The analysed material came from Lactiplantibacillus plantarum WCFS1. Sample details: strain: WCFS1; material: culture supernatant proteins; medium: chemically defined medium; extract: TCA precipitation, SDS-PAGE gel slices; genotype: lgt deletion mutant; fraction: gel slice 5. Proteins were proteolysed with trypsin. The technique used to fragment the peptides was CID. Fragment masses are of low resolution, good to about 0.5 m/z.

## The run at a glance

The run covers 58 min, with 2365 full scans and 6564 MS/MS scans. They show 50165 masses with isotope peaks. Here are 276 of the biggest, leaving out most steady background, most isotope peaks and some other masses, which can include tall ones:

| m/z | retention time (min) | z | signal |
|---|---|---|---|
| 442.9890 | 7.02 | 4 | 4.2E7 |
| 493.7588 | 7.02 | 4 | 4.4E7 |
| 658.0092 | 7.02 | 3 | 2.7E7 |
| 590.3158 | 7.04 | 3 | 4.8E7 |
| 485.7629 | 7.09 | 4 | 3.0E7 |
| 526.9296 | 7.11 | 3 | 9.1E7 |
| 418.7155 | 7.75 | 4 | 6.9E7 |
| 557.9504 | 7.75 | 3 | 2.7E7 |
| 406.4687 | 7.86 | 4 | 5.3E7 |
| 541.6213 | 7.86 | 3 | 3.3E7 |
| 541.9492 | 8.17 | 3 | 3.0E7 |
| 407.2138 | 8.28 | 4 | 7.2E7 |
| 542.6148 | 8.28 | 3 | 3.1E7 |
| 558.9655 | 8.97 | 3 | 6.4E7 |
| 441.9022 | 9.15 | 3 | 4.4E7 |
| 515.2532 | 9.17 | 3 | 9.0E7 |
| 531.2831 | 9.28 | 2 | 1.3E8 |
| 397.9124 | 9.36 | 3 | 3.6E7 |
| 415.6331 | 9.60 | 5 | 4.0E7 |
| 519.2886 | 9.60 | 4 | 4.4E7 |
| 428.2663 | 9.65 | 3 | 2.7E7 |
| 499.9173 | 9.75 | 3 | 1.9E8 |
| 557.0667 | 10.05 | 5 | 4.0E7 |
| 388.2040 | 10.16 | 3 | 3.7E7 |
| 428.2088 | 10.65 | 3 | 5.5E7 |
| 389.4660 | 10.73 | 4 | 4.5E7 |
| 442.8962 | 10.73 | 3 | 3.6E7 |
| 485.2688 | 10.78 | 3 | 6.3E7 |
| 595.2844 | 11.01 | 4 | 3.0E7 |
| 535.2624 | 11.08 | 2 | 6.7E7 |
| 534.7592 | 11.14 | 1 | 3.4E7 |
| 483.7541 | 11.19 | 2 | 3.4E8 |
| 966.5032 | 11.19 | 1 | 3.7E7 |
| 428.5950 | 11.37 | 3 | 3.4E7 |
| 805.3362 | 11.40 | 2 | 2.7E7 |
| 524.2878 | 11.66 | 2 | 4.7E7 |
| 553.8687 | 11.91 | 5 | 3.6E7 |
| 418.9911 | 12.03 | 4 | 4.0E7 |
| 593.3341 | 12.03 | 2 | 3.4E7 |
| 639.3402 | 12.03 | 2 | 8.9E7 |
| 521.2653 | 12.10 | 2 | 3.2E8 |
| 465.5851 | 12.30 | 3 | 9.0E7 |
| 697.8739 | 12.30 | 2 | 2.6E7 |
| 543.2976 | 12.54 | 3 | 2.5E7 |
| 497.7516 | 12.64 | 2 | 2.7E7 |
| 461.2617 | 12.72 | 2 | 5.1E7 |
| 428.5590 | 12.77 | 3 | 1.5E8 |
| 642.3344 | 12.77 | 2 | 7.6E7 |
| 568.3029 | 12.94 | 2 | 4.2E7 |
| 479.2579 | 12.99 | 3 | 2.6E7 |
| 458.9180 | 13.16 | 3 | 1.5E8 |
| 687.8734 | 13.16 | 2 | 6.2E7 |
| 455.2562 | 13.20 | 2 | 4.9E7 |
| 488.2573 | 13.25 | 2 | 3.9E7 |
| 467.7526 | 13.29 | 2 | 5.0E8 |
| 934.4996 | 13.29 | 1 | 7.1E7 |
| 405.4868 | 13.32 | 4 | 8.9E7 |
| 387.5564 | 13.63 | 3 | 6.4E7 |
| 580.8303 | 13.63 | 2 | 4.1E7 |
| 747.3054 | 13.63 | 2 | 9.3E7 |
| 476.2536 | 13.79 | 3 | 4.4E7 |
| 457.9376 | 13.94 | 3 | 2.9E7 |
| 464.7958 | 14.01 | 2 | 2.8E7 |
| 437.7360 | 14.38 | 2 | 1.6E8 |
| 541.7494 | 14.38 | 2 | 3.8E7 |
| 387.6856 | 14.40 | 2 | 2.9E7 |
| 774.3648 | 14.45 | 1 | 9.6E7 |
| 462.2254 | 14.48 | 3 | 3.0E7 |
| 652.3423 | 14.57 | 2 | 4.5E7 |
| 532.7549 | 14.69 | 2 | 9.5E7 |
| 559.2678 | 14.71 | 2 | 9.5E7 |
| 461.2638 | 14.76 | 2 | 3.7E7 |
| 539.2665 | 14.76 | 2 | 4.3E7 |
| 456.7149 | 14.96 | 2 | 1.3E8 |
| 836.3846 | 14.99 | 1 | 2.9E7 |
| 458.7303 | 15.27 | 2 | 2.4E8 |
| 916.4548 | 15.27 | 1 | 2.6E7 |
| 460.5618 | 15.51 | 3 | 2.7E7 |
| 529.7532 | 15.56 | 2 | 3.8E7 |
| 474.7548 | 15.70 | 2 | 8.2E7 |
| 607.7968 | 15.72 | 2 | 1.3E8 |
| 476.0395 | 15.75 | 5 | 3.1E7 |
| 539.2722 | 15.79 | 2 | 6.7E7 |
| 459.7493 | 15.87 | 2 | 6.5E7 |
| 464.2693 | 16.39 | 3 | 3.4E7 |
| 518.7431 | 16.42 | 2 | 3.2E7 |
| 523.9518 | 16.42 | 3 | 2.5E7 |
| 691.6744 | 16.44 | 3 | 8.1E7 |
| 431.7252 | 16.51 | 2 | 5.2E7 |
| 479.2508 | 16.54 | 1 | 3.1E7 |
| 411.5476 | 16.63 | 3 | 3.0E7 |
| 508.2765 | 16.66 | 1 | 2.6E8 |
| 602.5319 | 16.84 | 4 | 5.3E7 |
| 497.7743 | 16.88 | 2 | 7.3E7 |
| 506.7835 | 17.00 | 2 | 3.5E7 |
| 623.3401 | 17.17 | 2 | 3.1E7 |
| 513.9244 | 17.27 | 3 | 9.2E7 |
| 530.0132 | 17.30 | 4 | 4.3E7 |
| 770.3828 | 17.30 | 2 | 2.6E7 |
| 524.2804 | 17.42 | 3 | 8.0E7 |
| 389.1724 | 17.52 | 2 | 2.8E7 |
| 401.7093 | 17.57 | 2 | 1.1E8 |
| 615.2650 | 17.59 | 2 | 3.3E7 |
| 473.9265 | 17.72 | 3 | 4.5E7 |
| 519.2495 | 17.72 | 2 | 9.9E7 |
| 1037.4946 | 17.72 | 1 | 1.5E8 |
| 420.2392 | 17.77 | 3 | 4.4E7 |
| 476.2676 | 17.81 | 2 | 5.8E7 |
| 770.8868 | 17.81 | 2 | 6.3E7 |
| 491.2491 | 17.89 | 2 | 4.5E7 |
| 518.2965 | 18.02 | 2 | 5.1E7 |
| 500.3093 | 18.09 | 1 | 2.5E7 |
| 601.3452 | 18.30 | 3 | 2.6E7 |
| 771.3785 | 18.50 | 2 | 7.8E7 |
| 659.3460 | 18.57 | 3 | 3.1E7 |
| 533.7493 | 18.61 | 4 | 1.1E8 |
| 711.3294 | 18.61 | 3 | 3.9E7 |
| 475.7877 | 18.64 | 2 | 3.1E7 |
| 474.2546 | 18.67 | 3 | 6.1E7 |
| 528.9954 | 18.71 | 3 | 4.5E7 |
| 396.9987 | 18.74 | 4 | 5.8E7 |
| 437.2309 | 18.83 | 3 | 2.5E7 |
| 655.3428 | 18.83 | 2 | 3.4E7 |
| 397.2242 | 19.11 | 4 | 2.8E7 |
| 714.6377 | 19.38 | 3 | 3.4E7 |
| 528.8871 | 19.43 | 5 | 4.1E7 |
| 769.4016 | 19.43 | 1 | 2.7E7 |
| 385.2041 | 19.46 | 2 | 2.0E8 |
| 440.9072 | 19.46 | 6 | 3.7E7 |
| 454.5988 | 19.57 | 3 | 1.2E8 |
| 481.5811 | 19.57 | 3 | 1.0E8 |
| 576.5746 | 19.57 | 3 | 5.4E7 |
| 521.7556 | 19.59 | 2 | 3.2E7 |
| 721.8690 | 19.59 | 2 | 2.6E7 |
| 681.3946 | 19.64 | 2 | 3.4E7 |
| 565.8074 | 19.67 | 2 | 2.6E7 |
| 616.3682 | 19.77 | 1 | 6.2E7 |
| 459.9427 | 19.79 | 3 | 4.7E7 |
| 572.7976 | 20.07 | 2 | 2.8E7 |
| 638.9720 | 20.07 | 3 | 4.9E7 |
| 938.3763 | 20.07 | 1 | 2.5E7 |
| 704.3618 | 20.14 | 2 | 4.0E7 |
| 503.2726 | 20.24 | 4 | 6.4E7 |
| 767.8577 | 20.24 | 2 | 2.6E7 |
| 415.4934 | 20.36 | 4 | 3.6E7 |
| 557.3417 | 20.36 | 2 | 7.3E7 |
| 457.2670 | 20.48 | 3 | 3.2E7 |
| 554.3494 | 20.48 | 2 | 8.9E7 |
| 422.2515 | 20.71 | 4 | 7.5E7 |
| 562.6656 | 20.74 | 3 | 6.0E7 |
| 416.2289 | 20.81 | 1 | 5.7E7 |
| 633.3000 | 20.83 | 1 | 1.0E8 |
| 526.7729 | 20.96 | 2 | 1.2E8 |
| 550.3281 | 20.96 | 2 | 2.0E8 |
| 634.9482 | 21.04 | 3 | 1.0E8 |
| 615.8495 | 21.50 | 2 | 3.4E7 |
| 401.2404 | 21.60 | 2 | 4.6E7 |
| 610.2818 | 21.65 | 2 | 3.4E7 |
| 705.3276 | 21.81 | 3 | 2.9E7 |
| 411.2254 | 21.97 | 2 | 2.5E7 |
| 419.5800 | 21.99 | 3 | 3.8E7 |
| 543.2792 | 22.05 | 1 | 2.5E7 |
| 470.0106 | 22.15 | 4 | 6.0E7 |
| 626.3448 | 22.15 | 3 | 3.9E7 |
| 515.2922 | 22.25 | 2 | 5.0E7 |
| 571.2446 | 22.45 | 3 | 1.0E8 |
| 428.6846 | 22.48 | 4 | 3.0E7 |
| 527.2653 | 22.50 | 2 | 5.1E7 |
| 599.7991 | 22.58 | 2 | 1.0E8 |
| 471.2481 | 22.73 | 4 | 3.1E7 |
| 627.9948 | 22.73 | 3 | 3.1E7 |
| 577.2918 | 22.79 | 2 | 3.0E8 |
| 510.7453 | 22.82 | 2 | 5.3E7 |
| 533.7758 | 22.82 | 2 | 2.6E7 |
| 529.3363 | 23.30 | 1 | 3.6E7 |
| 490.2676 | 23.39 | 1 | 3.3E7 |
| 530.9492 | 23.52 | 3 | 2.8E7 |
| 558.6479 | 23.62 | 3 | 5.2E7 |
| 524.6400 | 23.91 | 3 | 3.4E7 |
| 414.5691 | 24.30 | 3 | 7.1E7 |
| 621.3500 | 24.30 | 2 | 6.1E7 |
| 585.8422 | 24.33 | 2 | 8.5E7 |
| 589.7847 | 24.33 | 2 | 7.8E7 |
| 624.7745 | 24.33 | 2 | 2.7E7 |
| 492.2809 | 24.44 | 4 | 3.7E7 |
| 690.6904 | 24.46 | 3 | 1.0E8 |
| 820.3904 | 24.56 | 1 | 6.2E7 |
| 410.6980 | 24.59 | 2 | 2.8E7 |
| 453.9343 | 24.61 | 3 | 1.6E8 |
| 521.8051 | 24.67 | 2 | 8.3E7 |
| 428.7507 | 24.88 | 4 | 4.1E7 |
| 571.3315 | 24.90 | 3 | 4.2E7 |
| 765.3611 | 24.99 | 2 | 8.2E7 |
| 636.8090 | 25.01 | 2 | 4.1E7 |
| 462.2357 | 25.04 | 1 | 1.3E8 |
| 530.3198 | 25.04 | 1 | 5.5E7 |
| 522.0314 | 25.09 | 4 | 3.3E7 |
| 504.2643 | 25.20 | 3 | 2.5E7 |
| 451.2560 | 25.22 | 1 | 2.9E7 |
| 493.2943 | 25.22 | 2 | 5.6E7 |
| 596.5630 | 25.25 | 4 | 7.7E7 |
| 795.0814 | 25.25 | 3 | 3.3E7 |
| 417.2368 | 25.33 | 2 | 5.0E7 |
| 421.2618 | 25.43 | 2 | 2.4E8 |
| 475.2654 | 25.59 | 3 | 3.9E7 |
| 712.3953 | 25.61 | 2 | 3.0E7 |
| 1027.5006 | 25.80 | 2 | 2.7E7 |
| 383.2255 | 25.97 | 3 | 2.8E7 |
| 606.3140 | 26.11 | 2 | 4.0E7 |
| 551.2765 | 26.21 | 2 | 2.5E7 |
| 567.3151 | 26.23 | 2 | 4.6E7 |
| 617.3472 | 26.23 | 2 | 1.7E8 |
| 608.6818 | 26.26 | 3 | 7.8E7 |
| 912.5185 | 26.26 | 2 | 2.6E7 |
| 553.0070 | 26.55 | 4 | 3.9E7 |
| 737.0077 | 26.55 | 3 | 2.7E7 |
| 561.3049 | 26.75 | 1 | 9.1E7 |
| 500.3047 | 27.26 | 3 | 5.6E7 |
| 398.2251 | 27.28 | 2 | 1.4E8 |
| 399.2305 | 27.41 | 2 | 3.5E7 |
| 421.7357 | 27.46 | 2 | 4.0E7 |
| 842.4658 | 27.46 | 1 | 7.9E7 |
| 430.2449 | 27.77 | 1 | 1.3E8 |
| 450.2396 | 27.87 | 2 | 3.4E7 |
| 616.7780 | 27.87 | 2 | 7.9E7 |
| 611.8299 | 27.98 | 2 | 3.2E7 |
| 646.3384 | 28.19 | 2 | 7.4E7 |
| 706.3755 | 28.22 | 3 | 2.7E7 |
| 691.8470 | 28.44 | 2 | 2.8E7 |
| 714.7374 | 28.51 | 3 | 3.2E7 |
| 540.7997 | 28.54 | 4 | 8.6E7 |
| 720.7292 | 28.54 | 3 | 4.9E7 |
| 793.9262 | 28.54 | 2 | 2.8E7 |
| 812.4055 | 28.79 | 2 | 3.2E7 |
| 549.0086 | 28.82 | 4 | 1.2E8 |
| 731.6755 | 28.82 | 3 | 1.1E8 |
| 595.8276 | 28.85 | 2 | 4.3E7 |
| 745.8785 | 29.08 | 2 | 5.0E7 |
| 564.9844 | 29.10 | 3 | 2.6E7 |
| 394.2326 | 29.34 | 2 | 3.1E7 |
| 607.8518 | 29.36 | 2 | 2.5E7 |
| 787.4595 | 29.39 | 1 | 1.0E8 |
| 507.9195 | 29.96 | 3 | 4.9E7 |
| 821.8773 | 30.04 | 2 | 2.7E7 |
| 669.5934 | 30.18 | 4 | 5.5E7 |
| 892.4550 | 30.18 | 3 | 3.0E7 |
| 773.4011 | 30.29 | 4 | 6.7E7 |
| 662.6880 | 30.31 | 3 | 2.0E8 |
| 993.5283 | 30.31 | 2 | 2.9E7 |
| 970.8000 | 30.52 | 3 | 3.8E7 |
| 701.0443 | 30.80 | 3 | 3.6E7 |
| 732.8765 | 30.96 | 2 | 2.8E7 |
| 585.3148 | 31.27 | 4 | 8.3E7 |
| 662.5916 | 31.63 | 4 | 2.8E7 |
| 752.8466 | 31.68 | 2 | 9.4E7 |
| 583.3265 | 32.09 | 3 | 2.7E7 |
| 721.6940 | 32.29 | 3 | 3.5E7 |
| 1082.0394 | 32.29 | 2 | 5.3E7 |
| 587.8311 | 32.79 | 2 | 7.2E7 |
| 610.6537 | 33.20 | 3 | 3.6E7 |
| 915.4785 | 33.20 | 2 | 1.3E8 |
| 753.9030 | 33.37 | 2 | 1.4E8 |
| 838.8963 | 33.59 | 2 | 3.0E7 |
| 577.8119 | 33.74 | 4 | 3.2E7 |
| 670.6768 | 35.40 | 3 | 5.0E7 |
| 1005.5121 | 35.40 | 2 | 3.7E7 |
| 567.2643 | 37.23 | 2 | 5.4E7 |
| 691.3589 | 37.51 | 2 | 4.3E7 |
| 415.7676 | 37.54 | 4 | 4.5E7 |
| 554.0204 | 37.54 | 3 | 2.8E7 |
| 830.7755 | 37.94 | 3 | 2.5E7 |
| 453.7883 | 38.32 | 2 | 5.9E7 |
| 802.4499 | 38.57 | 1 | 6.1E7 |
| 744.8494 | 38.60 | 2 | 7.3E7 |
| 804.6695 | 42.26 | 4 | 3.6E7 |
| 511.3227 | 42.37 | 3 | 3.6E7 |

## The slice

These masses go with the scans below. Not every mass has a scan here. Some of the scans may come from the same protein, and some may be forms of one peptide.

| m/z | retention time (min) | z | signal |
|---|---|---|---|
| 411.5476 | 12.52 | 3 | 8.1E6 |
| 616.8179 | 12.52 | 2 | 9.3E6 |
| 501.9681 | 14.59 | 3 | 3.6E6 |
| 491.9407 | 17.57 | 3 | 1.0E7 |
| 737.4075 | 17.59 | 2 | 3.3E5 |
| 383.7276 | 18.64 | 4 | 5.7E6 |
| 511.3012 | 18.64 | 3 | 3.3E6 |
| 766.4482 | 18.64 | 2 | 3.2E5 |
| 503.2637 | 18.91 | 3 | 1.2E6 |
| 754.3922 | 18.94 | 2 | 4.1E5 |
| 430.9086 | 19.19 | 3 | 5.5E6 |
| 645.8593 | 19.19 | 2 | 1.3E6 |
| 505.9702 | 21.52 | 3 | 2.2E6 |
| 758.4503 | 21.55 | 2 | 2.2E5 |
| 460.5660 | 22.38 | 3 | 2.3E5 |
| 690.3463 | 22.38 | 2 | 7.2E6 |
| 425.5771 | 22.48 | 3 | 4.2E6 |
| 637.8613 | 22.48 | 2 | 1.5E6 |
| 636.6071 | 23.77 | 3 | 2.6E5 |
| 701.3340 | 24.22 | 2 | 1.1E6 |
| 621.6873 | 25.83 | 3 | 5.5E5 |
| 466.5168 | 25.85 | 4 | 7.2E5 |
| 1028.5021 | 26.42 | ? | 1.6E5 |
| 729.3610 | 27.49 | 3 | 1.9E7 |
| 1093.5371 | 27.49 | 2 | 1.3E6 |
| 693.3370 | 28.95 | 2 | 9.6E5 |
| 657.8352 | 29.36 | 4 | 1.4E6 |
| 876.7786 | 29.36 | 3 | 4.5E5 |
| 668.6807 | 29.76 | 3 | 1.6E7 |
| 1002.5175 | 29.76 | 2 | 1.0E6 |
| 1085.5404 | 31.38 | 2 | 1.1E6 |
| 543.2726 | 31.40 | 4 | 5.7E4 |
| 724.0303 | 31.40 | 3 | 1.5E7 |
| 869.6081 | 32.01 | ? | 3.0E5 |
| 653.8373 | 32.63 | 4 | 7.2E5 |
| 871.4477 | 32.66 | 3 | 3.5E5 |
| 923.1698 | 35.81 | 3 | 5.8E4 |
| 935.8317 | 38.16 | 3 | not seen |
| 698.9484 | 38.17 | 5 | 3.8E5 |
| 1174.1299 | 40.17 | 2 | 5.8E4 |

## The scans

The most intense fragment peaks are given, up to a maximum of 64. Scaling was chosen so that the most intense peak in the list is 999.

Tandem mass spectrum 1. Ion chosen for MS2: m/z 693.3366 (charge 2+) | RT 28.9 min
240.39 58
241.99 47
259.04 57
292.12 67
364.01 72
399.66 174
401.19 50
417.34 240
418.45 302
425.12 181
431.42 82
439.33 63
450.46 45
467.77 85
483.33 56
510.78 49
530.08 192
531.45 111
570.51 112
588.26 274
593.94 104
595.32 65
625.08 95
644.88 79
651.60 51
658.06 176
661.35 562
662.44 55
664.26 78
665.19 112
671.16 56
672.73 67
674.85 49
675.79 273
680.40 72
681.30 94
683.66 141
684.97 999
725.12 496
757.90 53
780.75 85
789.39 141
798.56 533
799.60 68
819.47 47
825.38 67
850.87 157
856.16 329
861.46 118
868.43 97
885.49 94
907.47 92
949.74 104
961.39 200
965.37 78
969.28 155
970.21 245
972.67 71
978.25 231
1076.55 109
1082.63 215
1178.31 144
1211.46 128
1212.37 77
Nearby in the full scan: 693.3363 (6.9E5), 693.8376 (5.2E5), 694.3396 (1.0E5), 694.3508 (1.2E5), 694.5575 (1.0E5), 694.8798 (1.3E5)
Best match: (-17.03)-QAGANYHMILER (0.99)
Assignments: {"399.66": "y6^2", "417.34": "y3", "425.12": "b5", "530.08": "y4", "588.26": "b6", "661.35": "y5", "662.44": "y5 iso1", "725.12": "b7", "798.56": "y6", "799.60": "y6 iso1", "856.16": "b8", "961.39": "y7", "969.28": "b9", "1082.63": "b10", "1211.46": "b11", "1212.37": "b11 iso1"}

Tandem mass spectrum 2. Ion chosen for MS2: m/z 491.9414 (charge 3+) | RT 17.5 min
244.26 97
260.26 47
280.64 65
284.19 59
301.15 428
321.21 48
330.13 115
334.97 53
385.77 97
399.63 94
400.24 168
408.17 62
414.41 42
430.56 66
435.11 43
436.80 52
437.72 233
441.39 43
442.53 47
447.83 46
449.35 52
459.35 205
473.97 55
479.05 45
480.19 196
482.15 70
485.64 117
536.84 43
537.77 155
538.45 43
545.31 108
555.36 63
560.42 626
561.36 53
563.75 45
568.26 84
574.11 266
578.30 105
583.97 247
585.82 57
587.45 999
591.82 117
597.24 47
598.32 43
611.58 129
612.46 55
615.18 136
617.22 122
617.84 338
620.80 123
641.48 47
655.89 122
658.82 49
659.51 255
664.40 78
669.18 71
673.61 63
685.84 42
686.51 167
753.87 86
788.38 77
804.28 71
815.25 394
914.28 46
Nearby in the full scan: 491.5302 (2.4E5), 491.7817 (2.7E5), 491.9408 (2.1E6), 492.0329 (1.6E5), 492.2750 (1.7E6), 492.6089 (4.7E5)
Best match: YHVSQAEVTAKLK (0.99)
Assignments: {"244.26": "b4^2", "260.26": "y2", "301.15": "b2", "330.13": "y6^2 or y9^3", "385.77": "y7-18^2", "400.24": "b3", "408.17": "b7^2", "441.39": "y4-18", "459.35": "y4", "537.77": "y10^2", "560.42": "y5", "561.36": "y5 iso1", "587.45": "y11^2", "615.18": "b5", "641.48": "y6-18", "659.51": "y6", "664.40": "b12^2", "815.25": "b7"}

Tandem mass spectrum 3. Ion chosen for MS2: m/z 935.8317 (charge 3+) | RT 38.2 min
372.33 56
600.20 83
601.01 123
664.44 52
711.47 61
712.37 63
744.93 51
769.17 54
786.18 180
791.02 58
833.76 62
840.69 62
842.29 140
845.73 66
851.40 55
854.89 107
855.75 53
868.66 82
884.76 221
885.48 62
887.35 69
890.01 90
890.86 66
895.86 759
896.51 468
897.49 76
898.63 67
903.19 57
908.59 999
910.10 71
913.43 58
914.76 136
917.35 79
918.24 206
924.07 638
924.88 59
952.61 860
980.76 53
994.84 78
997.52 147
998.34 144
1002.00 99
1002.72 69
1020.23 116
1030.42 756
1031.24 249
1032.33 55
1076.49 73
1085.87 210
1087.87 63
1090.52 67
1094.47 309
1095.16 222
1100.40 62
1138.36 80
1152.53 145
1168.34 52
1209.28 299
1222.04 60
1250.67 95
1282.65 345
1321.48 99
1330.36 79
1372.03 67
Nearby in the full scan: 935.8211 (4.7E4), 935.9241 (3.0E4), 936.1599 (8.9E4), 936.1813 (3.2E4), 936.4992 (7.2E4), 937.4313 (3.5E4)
Best match: QLM(+15.99)NDQGVIPIYQQASATLTRSNLK (0.90)
Assignments: {"600.20": "b5-18 or y5-17", "786.18": "b7-17", "791.02": "y14^2", "895.86": "y16^2", "952.61": "y17^2", "997.52": "b9-18", "1002.00": "y18^2", "1030.42": "y19^2", "1090.52": "y10", "1094.47": "y20^2 or b10-18", "1152.53": "y21^2", "1209.28": "y22^2", "1282.65": "y23^2"}

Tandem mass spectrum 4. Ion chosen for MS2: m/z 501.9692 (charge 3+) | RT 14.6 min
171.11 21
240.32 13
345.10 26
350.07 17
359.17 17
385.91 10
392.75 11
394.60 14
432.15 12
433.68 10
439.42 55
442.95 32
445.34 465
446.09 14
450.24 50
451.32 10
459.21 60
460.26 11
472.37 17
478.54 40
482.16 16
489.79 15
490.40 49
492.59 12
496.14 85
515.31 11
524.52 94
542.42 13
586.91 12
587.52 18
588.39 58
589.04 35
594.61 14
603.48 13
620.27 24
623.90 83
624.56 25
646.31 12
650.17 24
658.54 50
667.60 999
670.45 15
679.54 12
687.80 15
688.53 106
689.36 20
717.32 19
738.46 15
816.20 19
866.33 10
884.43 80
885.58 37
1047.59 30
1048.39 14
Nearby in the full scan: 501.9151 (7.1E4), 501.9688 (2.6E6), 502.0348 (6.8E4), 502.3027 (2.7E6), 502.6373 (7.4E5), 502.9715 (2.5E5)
Best match: AVSAKYPVTKAQLK (0.99)
Assignments: {"171.11": "b2", "442.95": "y8^2", "445.34": "y12^3", "450.24": "b9-18^2", "478.54": "y13^3", "496.14": "prec-18^3", "524.52": "y9^2", "588.39": "y10^2", "620.27": "b6", "623.90": "y11^2", "658.54": "y12-18^2", "667.60": "y12^2", "688.53": "y6", "689.36": "y6 iso1", "884.43": "y8", "885.58": "y8 iso1", "1047.59": "y9", "1048.39": "y9 iso1"}

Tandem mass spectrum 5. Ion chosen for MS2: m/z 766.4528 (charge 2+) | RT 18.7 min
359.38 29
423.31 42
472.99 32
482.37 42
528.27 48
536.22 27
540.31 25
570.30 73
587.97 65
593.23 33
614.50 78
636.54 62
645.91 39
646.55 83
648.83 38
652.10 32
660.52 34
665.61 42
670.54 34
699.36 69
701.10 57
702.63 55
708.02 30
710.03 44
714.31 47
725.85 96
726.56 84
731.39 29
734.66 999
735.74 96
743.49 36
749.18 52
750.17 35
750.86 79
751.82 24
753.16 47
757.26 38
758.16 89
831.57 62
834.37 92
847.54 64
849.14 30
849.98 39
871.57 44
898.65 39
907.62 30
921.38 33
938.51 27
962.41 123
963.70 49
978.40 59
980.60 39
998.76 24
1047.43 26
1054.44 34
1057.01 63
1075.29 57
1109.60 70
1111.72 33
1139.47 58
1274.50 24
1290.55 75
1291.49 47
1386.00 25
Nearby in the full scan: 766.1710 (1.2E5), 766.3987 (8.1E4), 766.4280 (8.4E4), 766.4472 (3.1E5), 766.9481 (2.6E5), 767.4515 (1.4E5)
Best match: LKSQIKANLLM(+15.99)EK (0.99)
Assignments: {"536.22": "y4", "570.30": "b5", "758.16": "prec-17^2", "834.37": "y7", "962.41": "y8", "1109.60": "b10", "1290.55": "y11", "1291.49": "y11 iso1"}

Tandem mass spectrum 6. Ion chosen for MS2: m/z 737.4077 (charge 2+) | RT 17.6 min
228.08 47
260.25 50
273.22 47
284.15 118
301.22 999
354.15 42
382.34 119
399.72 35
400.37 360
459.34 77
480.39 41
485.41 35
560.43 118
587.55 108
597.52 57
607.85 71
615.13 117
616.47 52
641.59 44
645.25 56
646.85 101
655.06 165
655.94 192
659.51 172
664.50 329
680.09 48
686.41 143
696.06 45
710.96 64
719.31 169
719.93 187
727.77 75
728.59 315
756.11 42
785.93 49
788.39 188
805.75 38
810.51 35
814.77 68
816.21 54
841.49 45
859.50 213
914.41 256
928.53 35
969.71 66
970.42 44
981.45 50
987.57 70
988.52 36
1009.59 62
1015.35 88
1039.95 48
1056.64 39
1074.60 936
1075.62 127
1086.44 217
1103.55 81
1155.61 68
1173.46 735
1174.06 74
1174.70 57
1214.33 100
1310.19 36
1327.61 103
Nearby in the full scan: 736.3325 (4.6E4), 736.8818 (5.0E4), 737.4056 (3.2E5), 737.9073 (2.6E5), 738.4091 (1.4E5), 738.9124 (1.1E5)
Same neutral mass as scan 2, at another charge and at about the same time. Shared peaks include scan 2's b3, b5, b12^2, y2, y4, y5, y6 and y11^2.
Best match: YHVSQAEVTAKLK (0.99)
Assignments: {"260.25": "y2", "273.22": "a2", "301.22": "b2", "382.34": "b3-18", "400.37": "b3", "459.34": "y4", "560.43": "y5", "587.55": "y11^2", "615.13": "b5", "646.85": "y12-18^2", "655.94": "y12^2", "659.51": "y6", "664.50": "b12^2", "686.41": "b6", "728.59": "prec-18^2", "788.39": "y7", "841.49": "y8-18", "859.50": "y8", "914.41": "b8", "1015.35": "b9", "1056.64": "y10-18", "1074.60": "y10", "1075.62": "y10 iso1", "1086.44": "b10", "1155.61": "y11-18", "1173.46": "y11", "1327.61": "b12"}

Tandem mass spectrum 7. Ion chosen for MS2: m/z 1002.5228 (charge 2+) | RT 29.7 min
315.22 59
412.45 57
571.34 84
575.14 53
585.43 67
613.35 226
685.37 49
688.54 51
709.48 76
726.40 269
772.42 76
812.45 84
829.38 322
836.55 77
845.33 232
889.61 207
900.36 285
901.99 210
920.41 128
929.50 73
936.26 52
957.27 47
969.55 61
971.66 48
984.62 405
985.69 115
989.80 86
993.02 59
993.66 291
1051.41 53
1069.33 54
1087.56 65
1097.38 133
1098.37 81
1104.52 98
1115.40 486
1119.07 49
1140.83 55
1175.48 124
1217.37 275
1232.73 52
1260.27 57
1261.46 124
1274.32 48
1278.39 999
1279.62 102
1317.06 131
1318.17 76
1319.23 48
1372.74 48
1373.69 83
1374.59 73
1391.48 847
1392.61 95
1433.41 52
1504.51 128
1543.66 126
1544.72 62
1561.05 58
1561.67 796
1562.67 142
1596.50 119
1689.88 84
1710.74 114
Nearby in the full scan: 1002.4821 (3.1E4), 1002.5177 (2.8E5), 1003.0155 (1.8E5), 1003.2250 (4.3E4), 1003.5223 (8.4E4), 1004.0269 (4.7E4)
Best match: SNLKGIIYNTAGSNYNFK (0.99)
Assignments: {"315.22": "b3", "571.34": "y4", "585.43": "a6", "613.35": "b6", "685.37": "y5", "709.48": "b7-17", "726.40": "b7", "829.38": "y7", "845.33": "y15^2", "889.61": "b8", "900.36": "y8", "901.99": "y16^2", "929.50": "b17^2", "993.66": "prec-18^2", "1087.56": "b10-17", "1097.38": "y10-18", "1098.37": "y10-18 iso1", "1104.52": "b10", "1115.40": "y10", "1175.48": "b11", "1232.73": "b12", "1261.46": "y11-17", "1278.39": "y11", "1373.69": "y12-18", "1391.48": "y12", "1392.61": "y12 iso1", "1504.51": "y13", "1543.66": "y14-18", "1561.67": "y14", "1562.67": "y14 iso1", "1596.50": "b15", "1689.88": "y15", "1710.74": "b16"}

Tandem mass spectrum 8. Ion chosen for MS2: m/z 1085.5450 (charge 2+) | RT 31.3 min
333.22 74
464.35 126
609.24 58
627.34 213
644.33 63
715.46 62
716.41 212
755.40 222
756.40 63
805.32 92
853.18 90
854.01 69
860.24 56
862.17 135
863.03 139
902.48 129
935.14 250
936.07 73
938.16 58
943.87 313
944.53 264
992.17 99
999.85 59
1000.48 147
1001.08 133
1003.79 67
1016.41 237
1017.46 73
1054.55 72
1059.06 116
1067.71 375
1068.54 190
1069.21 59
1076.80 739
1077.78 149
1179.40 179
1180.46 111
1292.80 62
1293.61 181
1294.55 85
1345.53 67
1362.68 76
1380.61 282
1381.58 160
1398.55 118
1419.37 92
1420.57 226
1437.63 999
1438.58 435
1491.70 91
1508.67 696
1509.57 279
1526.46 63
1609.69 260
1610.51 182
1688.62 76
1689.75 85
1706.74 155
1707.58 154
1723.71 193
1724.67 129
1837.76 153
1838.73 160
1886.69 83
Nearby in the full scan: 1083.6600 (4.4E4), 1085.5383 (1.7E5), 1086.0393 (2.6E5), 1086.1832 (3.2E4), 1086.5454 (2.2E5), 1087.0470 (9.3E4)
Best match: GIIYNTAGSNYNFKYMSVK (0.99)
Assignments: {"333.22": "y3", "464.35": "y4", "609.24": "y5-18", "627.34": "y5", "644.33": "b6-18", "715.46": "b7-18", "716.41": "b7-17", "755.40": "y6", "756.40": "y6 iso1", "805.32": "y14^2", "860.24": "b9-17", "902.48": "y7", "943.87": "y16^2", "1000.48": "y17^2", "1016.41": "y8", "1017.46": "y8 iso1", "1076.80": "prec-18^2", "1179.40": "y9", "1180.46": "y9 iso1", "1293.61": "y10", "1294.55": "y10 iso1", "1362.68": "y11-18", "1380.61": "y11", "1381.58": "y11 iso1", "1398.55": "b13-17", "1420.57": "y12-17", "1437.63": "y12", "1438.58": "y12 iso1", "1491.70": "y13-17", "1508.67": "y13", "1509.57": "y13 iso1", "1609.69": "y14", "1610.51": "y14 iso1", "1688.62": "b15-18", "1706.74": "b15", "1707.58": "b15 iso1", "1723.71": "y15", "1724.67": "y15 iso1", "1837.76": "b16", "1838.73": "b16 iso1", "1886.69": "y16"}

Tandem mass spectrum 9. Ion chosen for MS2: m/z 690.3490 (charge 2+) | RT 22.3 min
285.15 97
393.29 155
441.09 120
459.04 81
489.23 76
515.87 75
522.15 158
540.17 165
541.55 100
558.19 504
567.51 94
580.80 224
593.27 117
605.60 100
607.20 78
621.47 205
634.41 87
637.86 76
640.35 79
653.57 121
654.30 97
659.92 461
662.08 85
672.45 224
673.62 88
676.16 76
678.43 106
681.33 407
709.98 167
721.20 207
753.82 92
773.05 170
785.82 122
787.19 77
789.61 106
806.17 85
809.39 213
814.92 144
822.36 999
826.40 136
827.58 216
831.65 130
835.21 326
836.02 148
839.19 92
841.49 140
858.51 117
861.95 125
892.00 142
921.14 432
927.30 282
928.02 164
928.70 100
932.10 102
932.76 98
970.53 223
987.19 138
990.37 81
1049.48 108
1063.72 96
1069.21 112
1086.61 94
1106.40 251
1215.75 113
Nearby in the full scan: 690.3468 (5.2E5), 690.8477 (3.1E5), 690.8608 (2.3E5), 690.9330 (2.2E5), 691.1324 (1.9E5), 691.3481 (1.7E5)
Best match: SDAGQVTQAEVFK (0.99)
Assignments: {"393.29": "y3", "441.09": "b5-18", "459.04": "b5", "522.15": "y4", "540.17": "b6-18", "558.19": "b6", "593.27": "y5", "637.86": "y12-18^2", "681.33": "prec-18^2", "721.20": "y6", "787.19": "b8", "822.36": "y7", "921.14": "y8", "987.19": "b10", "1049.48": "y9", "1106.40": "y10"}

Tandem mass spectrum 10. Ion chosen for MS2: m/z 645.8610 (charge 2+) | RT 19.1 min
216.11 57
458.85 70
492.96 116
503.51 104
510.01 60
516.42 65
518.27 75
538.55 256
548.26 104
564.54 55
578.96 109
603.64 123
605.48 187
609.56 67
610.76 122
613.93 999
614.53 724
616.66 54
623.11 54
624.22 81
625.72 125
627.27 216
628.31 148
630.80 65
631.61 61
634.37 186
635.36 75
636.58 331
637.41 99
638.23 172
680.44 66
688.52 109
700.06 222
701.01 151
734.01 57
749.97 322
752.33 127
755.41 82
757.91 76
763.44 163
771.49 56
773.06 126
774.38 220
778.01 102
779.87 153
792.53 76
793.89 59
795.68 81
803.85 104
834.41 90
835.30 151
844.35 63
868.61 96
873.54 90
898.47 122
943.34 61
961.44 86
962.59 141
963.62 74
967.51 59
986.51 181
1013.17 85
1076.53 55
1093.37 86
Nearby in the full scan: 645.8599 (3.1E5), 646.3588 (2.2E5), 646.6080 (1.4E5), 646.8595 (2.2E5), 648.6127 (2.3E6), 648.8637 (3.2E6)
Against scan 5, the neutral mass is about 241.18 Da lighter. The peaks in common include scan 5's y7 and y8. Shifted by that mass: that scan's b10 to 868.61 (b8 here).
Best match: SQIKANLLM(+15.99)EK (0.99)
Assignments: {"216.11": "b2", "518.27": "y4-18", "538.55": "y9^2", "624.22": "b6-18", "636.58": "prec-18^2", "755.41": "b7", "763.44": "y6", "834.41": "y7", "868.61": "b8", "962.59": "y8", "963.62": "y8 iso1"}

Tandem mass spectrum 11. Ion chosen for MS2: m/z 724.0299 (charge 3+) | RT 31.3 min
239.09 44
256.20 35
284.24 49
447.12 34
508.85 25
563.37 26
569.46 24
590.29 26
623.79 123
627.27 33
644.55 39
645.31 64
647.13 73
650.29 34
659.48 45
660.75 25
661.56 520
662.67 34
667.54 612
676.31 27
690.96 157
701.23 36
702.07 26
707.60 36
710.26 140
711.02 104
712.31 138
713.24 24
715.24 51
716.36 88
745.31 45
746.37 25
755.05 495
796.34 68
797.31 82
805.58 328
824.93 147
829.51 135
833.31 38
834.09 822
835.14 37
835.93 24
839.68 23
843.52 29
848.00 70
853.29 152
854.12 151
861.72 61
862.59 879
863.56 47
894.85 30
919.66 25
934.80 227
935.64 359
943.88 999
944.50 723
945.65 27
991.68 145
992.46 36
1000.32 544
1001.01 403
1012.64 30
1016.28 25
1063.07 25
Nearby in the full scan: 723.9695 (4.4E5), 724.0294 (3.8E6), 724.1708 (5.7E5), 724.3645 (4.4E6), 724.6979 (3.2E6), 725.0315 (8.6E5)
The same neutral mass as scan 8, in a different charge state and at about the same time. The peaks in common include scan 8's y5, y14^2, y16^2 and y17^2.
Best match: GIIYNTAGSNYNFKYMSVK (0.99)
Assignments: {"256.20": "a3", "284.24": "b3", "590.29": "y9^2", "623.79": "y16-18^3", "627.27": "y5", "645.31": "b6-17", "667.54": "y17^3", "690.96": "y11^2", "710.26": "y12-18^2", "716.36": "b7-17", "755.05": "y13^2", "805.58": "y14^2", "862.59": "y15^2", "919.66": "b16^2", "943.88": "y16^2", "991.68": "b10 or y17-18^2", "1000.32": "y17^2", "1012.64": "b18^2"}

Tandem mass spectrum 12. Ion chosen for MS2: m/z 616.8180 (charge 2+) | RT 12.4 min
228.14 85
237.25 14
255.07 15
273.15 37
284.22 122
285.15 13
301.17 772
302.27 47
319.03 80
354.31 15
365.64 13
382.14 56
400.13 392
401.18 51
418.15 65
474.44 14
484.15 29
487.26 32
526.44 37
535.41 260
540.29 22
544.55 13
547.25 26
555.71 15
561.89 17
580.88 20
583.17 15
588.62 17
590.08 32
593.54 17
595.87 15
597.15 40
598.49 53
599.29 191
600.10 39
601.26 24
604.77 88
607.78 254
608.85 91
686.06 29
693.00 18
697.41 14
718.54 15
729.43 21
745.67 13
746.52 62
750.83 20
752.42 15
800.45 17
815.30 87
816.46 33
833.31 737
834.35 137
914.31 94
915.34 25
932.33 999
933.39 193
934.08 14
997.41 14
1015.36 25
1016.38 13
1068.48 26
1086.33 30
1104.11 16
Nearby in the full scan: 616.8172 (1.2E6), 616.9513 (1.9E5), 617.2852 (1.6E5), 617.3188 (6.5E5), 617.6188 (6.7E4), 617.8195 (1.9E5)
Relative to scan 6, this peptide measures about 241.18 Da lighter. The peaks in common include scan 6's b2, b3, b8, b9 and b10. Shifted by that mass: scan 6's y5 to 319.03 (y3 here), y6 to 418.15 (y4 here), y7 to 547.25 (y5 here), y10 to 833.31 (y8 here), y11 to 932.33 (y9 here).
Best match: YHVSQAEVTAK (0.99)
Assignments: {"273.15": "a2", "301.17": "b2", "319.03": "y3", "382.14": "b3-18", "400.13": "b3", "418.15": "y4", "487.26": "b4", "535.41": "y10^2", "547.25": "y5", "597.15": "b5-18", "607.78": "prec-18^2", "815.30": "b7", "816.46": "b7 iso1", "833.31": "y8", "834.35": "y8 iso1", "914.31": "b8", "932.33": "y9", "933.39": "y9 iso1", "1015.36": "b9", "1016.38": "b9 iso1", "1068.48": "b10-18", "1086.33": "b10"}

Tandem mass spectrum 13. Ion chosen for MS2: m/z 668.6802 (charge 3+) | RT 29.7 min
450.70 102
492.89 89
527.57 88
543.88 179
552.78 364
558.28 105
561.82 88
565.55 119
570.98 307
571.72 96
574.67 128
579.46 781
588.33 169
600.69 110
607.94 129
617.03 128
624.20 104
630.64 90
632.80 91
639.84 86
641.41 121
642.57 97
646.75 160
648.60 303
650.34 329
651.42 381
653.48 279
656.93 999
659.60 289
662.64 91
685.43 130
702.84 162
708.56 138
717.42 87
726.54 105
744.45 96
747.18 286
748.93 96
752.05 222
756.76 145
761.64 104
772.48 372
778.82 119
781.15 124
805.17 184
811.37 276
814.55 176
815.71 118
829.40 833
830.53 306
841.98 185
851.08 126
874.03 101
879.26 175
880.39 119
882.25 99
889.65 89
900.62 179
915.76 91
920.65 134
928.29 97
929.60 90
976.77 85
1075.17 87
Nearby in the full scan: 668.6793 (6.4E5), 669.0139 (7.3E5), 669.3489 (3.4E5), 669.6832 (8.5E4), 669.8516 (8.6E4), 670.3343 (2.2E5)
The same neutral mass as scan 7, at another charge and at about the same time. Shared peaks include that scan's b7, b8, b17^2, y5, y7 and y8.
Best match: SNLKGIIYNTAGSNYNFK (0.99)
Assignments: {"552.78": "b10^2", "579.46": "b11-18^2", "588.33": "b11^2", "617.03": "b12^2", "639.84": "y11^2 or y17^3", "651.42": "b13-18^2", "685.43": "y5", "708.56": "b7-18 or b14-18^2", "717.42": "b14^2", "726.54": "b7", "772.48": "y6", "829.40": "y7", "830.53": "y7 iso1", "889.65": "b8", "900.62": "y8", "929.60": "b17^2"}

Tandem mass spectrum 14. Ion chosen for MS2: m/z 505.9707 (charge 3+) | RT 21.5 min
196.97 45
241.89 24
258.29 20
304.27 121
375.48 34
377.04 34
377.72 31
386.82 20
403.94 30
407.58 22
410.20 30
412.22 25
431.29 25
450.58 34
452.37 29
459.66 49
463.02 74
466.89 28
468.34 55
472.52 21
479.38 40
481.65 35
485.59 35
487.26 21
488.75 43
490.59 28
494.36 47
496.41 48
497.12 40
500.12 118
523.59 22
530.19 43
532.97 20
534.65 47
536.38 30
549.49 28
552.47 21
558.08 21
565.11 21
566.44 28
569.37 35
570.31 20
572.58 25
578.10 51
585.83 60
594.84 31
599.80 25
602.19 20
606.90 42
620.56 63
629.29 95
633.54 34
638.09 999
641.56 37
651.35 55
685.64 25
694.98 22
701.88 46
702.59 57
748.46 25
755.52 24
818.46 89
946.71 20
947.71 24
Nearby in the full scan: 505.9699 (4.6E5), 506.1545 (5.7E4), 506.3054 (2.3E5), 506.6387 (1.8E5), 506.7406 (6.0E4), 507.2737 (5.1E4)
Best match: LKSQIKANLLMEK (0.99)
Assignments: {"500.12": "prec-18^3", "629.29": "y11-18^2 or y11-17^2", "638.09": "y11^2", "818.46": "y7"}

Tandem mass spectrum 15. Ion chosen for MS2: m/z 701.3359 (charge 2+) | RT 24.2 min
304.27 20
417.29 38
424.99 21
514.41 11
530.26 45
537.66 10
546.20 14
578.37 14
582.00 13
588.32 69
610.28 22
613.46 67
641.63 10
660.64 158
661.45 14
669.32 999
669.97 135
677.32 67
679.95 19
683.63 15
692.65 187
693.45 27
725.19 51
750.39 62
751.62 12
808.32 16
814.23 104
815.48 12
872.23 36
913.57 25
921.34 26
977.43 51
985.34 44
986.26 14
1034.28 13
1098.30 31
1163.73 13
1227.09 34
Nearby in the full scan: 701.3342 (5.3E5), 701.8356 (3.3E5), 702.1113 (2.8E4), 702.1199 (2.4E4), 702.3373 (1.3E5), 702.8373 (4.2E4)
Relative to scan 1, the neutral mass is about 16.00 Da heavier. The peaks in common include scan 1's b5, b6, b7, y3 and y4. Shifted by that mass: scan 1's b8 to 872.23, b9 to 985.34, b10 to 1098.30, y5 to 677.32, y6 to 814.23.
Best match: (-17.03)-QAGANYHM(+15.99)ILER (0.99)
Assignments: {"304.27": "y2", "417.29": "y3", "424.99": "b5", "530.26": "y4", "588.32": "b6", "610.28": "y10^2", "677.32": "y5", "725.19": "b7", "814.23": "y6", "872.23": "b8", "977.43": "y7", "985.34": "b9", "986.26": "b9 iso1", "1098.30": "b10"}

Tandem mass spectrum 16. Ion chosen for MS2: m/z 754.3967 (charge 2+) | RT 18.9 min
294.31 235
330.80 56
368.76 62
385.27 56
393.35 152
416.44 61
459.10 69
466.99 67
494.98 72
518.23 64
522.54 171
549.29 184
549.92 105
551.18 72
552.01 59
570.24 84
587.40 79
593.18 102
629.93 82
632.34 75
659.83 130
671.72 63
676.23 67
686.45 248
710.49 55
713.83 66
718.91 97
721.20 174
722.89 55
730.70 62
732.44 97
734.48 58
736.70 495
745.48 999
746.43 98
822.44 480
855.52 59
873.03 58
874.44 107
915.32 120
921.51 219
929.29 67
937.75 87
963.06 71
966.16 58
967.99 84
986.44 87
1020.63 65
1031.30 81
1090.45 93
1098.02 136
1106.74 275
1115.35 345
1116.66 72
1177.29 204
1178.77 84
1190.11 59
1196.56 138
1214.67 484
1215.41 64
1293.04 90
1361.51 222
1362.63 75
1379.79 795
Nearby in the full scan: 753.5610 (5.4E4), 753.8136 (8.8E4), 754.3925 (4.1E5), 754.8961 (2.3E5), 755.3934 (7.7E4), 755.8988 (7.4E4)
Relative to scan 9, this peptide measures about 128.10 Da heavier. The peaks in common include scan 9's y3, y4, y5, y6, y7, y8 and y10. Shifted by that mass: that scan's b5 to 587.40 (b6 here), b6 to 686.45 (b7 here), b8 to 915.32 (b9 here), b10 to 1115.35 (b11 here).
Best match: KSDAGQVTQAEVFK (0.99)
Assignments: {"294.31": "y2", "385.27": "b4-17", "393.35": "y3", "459.10": "b5", "522.54": "y4", "570.24": "b6-17", "587.40": "b6", "593.18": "y5", "686.45": "b7", "721.20": "y6", "745.48": "prec-18^2", "822.44": "y7", "915.32": "b9", "921.51": "y8", "986.44": "b10", "1106.74": "y10", "1115.35": "b11", "1196.56": "b12-18", "1214.67": "b12", "1361.51": "b13", "1379.79": "y13"}

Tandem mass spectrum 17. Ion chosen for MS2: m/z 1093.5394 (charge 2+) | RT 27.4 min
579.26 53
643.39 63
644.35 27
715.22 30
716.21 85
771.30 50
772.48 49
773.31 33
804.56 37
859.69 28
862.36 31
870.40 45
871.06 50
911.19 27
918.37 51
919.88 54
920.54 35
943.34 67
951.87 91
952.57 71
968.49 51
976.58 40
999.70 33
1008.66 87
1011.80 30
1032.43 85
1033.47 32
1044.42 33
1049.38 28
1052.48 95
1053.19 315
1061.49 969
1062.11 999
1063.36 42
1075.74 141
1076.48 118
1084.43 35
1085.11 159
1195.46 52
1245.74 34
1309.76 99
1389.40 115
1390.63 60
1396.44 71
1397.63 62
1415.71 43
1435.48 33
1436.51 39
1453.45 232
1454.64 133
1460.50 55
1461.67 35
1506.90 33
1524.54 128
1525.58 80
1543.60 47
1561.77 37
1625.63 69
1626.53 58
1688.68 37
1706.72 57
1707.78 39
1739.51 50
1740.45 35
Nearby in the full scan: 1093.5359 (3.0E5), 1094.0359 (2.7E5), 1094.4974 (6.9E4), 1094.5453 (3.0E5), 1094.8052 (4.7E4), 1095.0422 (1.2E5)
Relative to scan 8, this peptide measures about 15.99 Da heavier. The peaks in common include that scan's b15. Shifted by that mass: scan 8's y5 to 643.39, y6 to 771.30, y7 to 918.37, y8 to 1032.43, y9 to 1195.46.
Best match: GIIYNTAGSNYNFKYM(+15.99)SVK (0.99)
Assignments: {"643.39": "y5", "715.22": "b7-18", "716.21": "b7-17", "771.30": "y6", "870.40": "y15^2", "918.37": "y7", "951.87": "y16^2", "1008.66": "y17^2", "1032.43": "y8", "1033.47": "y8 iso1", "1084.43": "prec-18^2", "1195.46": "y9", "1309.76": "y10", "1396.44": "y11", "1415.71": "b13", "1435.48": "y12-18", "1436.51": "y12-17", "1453.45": "y12", "1454.64": "y12 iso1", "1524.54": "y13", "1543.60": "b14", "1625.63": "y14", "1626.53": "y14 iso1", "1688.68": "b15-18", "1706.72": "b15", "1707.78": "b15 iso1"}

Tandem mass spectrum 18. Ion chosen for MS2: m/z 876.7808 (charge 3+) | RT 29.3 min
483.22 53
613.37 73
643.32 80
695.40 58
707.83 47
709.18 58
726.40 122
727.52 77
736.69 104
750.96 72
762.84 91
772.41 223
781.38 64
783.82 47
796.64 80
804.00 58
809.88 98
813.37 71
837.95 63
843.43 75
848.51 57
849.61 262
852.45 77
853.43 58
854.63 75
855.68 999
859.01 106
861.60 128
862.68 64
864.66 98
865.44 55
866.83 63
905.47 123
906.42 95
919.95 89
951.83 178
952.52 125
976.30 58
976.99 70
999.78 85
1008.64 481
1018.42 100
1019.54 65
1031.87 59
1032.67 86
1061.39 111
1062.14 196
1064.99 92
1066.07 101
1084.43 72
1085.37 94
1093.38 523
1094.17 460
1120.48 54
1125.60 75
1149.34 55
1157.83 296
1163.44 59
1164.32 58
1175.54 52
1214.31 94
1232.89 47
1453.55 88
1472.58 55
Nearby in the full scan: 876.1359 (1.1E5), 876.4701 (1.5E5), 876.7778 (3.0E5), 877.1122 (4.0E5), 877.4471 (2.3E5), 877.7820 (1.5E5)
Compared with scan 17, the neutral mass is about 442.26 Da heavier. The peaks in common include scan 17's y5, y8, y12, y16^2 and y17^2.
Best match: SNLKGIIYNTAGSNYNFKYM(+15.99)SVK (0.99)
Assignments: {"483.22": "b5-17", "613.37": "b6", "643.32": "y5", "726.40": "b7", "762.84": "y13^2", "772.41": "y20^3", "809.88": "y21^3", "813.37": "y14^2", "855.68": "b16^2", "861.60": "y15-18^2 or a8", "951.83": "y16^2", "1008.64": "y17^2", "1032.67": "y8", "1064.99": "y18^2", "1066.07": "b19-18^2", "1093.38": "y19^2", "1157.83": "y20^2", "1175.54": "b11", "1214.31": "y21^2", "1453.55": "y12"}

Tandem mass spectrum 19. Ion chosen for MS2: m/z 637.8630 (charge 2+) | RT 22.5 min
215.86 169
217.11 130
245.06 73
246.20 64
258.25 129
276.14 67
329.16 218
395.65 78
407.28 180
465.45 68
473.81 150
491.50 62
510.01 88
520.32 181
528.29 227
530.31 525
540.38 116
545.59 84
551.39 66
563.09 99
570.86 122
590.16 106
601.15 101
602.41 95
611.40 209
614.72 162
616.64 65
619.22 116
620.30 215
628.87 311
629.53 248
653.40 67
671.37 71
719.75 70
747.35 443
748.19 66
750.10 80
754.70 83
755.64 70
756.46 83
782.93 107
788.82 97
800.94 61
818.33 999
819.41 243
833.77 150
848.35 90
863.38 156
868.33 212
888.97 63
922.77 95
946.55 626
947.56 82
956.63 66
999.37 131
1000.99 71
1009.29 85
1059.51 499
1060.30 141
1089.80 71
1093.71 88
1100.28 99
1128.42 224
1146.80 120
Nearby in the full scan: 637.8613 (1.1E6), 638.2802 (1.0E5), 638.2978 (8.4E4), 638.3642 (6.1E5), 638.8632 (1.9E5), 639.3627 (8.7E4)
Against scan 10, this peptide measures about 16.00 Da lighter. Recurring here: scan 10's b2 and b8. Shifted by that mass, divided by the ion's charge: that scan's y6 to 747.35, y7 to 818.33, y8 to 946.55, y9^2 to 530.31.
Best match: SQIKANLLMEK (0.99)
Assignments: {"215.86": "b2", "276.14": "y2", "329.16": "b3", "407.28": "y3", "473.81": "y8^2", "520.32": "y4", "528.29": "b5", "530.31": "y9^2", "628.87": "prec-18^2", "747.35": "y6", "748.19": "y6 iso1", "818.33": "y7", "819.41": "y7 iso1", "868.33": "b8", "946.55": "y8", "947.56": "y8 iso1", "999.37": "b9", "1059.51": "y9", "1128.42": "b10"}

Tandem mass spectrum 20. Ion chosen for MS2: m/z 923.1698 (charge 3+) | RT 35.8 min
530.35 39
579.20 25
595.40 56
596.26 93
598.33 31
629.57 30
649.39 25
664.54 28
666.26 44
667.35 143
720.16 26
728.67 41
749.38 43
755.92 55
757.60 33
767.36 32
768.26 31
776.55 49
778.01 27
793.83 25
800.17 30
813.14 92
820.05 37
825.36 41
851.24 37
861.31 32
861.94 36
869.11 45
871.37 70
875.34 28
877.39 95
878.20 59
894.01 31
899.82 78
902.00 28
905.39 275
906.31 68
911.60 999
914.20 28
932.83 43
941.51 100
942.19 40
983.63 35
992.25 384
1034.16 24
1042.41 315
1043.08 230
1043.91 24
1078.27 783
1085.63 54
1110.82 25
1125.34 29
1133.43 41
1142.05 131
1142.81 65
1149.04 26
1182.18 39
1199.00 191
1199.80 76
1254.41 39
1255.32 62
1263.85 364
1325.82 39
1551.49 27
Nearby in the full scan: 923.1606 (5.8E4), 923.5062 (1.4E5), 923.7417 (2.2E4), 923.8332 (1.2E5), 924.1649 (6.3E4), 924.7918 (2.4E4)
Best match: QIENQATTQQAVQELTLNKVLNQR (0.99)
Assignments: {"530.35": "y4", "596.26": "b5-17", "666.26": "b6-18", "667.35": "b6-17", "728.67": "y12^2", "757.60": "y6", "767.36": "b7-18", "778.01": "y13^2", "813.14": "y14^2", "871.37": "y7", "877.39": "y15^2", "941.51": "y16^2", "992.25": "y17^2", "1042.41": "y18^2", "1078.27": "y19^2", "1085.63": "y9", "1142.05": "y20^2", "1199.00": "y21^2 or y10", "1263.85": "y22^2"}

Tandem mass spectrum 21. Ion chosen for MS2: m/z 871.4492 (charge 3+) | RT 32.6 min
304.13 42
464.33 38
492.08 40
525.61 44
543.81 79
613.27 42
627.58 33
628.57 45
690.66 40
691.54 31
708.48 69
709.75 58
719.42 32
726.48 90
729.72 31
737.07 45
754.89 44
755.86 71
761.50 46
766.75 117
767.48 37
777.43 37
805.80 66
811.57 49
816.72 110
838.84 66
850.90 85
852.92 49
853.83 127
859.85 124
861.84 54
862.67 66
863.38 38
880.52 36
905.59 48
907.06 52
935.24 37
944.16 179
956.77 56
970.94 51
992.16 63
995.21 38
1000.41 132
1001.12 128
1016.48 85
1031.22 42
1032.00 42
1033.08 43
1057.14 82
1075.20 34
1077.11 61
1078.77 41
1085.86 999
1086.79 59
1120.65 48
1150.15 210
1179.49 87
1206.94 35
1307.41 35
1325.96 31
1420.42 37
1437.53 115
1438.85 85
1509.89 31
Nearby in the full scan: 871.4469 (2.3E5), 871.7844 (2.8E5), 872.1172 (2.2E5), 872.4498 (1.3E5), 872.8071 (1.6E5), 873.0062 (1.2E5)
Relative to scan 18, this peptide measures about 15.99 Da lighter. Recurring here: scan 18's b6 and b7. Moved by the same mass, divided by the ion's charge: scan 18's y8 to 1016.48, y12 to 1437.53, y16^2 to 944.16, y17^2 to 1000.41, y18^2 to 1057.14.
Best match: SNLKGIIYNTAGSNYNFKYMSVK (0.99)
Assignments: {"464.33": "y4", "613.27": "b6", "719.42": "y12^2", "726.48": "b7", "766.75": "y20^3", "853.83": "y15-17^2 or y15-18^2", "862.67": "y15^2", "944.16": "y16^2", "1000.41": "y17^2", "1016.48": "y8", "1057.14": "y18^2", "1075.20": "b19^2", "1085.86": "y19^2", "1179.49": "y9", "1437.53": "y12"}

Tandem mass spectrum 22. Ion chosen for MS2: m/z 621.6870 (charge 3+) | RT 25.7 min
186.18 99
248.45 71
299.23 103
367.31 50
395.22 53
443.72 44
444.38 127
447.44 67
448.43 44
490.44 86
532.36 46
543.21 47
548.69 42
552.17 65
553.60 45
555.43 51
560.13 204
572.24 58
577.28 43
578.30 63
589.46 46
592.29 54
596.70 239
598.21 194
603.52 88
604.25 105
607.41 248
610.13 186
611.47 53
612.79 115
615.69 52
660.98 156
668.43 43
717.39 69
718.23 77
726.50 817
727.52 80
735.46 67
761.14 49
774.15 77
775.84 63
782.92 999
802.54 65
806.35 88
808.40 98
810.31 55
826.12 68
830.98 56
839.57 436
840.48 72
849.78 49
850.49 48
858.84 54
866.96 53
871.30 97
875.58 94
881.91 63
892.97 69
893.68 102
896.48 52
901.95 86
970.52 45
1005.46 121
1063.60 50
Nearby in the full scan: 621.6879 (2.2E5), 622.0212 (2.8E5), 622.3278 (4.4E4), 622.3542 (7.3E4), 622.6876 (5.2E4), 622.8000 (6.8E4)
Best match: ANLLMEKAVSAKYPVTK (0.99)
Assignments: {"186.18": "b2", "299.23": "b3", "444.38": "y4", "447.44": "y8^2", "532.36": "y10^2", "560.13": "y15^3", "589.46": "y5-18", "596.70": "y11^2", "598.21": "y16^3", "607.41": "y5", "660.98": "y12^2", "726.50": "y13^2", "735.46": "y6", "782.92": "y14^2", "808.40": "b15^2", "839.57": "y15^2", "875.58": "y8-18", "893.68": "y8", "896.48": "y16^2", "970.52": "b9", "1063.60": "y10"}

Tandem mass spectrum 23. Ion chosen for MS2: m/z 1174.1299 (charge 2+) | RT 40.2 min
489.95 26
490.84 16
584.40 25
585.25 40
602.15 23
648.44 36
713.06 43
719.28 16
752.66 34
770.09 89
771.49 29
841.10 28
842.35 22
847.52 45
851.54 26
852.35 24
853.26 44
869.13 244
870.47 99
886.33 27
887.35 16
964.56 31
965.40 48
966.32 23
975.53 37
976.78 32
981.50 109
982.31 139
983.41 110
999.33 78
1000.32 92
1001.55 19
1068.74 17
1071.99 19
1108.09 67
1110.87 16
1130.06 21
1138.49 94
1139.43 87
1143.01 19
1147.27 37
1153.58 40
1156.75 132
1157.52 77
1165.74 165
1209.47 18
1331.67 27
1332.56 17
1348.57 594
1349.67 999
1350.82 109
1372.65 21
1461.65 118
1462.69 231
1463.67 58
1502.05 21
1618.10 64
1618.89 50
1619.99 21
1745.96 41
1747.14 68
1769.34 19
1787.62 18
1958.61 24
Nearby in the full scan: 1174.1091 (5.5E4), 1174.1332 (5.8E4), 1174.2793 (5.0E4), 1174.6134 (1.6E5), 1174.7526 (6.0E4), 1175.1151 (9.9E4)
Best match: QLMNDQGVIPIYQQASATLTR (0.90)
Assignments: {"585.25": "b5-17", "602.15": "b5", "648.44": "y6", "713.06": "b6-17", "719.28": "y7", "770.09": "b7-17", "847.52": "y8", "869.13": "b8-17", "886.33": "b8", "887.35": "b8 iso1", "975.53": "y9", "981.50": "b9-18", "982.31": "b9-17", "983.41": "b9-17 iso1", "999.33": "b9", "1138.49": "y10", "1209.47": "b11", "1331.67": "y12-17", "1332.56": "y12-17 iso1", "1348.57": "y12", "1372.65": "b12", "1461.65": "y13", "1745.96": "y16"}

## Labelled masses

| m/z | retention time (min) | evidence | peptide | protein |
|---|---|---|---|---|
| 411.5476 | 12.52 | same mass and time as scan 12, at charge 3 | YHVSQAEVTAK | prsA2 |
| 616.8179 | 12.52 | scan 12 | YHVSQAEVTAK | prsA2 |
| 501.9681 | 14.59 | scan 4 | AVSAKYPVTKAQLK | prsA2 |
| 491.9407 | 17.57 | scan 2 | YHVSQAEVTAKLK | prsA2 |
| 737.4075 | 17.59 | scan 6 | YHVSQAEVTAKLK | prsA2 |
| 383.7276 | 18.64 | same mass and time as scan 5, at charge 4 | LKSQIKANLLM(+15.99)EK | prsA2 |
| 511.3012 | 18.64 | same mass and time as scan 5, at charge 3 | LKSQIKANLLM(+15.99)EK | prsA2 |
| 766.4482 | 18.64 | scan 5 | LKSQIKANLLM(+15.99)EK | prsA2 |
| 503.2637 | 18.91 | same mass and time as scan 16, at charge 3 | KSDAGQVTQAEVFK | prsA2 |
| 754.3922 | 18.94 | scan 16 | KSDAGQVTQAEVFK | prsA2 |
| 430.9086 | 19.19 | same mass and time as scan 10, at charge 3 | SQIKANLLM(+15.99)EK | prsA2 |
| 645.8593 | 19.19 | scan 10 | SQIKANLLM(+15.99)EK | prsA2 |
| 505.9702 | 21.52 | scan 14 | LKSQIKANLLMEK | prsA2 |
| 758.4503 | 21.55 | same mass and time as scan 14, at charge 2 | LKSQIKANLLMEK | prsA2 |
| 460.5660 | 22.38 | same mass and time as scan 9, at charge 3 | SDAGQVTQAEVFK | prsA2 |
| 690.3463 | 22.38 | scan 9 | SDAGQVTQAEVFK | prsA2 |
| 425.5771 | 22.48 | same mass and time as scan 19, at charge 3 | SQIKANLLMEK | prsA2 |
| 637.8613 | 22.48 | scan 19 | SQIKANLLMEK | prsA2 |
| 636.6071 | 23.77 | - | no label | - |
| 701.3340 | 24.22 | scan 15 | (-17.03)-QAGANYHM(+15.99)ILER | prsA2 |
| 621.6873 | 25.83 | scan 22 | ANLLMEKAVSAKYPVTK | prsA2 |
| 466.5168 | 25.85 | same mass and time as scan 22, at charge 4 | ANLLMEKAVSAKYPVTK | prsA2 |
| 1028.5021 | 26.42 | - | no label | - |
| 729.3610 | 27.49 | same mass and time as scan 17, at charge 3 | GIIYNTAGSNYNFKYM(+15.99)SVK | oppA |
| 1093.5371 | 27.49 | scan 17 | GIIYNTAGSNYNFKYM(+15.99)SVK | oppA |
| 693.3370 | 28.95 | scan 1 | (-17.03)-QAGANYHMILER | prsA2 |
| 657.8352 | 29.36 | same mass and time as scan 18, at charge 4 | SNLKGIIYNTAGSNYNFKYM(+15.99)SVK | oppA |
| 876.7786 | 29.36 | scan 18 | SNLKGIIYNTAGSNYNFKYM(+15.99)SVK | oppA |
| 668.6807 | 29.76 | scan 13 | SNLKGIIYNTAGSNYNFK | oppA |
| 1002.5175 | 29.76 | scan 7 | SNLKGIIYNTAGSNYNFK | oppA |
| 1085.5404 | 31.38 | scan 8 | GIIYNTAGSNYNFKYMSVK | oppA |
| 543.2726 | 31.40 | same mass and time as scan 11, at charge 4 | GIIYNTAGSNYNFKYMSVK | oppA |
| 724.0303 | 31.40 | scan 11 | GIIYNTAGSNYNFKYMSVK | oppA |
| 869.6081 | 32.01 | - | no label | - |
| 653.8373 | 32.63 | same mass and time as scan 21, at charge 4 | SNLKGIIYNTAGSNYNFKYMSVK | oppA |
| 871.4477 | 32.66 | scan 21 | SNLKGIIYNTAGSNYNFKYMSVK | oppA |
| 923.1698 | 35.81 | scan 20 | QIENQATTQQAVQELTLNKVLNQR | prsA2 |
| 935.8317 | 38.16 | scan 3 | QLM(+15.99)NDQGVIPIYQQASATLTRSNLK | oppA |
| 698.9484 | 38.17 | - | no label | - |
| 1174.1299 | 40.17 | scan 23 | QLMNDQGVIPIYQQASATLTR | oppA |

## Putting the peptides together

- Scans 1, 2, 4, 5, 6, 9, 10, 12, 14, 15, 16, 19, 20 and 22: 10 peptides of Foldase protein PrsA 2 (prsA2, Q88T16). These scans cover residues 30-80, 85-96 and 104-130 of its 309 residues.
- Scans 3, 7, 8, 11, 13, 17, 18, 21 and 23: 5 peptides of Oligopeptide ABC transporter, substrate binding protein (oppA, F9UN51). These scans cover residues 504-547 of its 547 residues.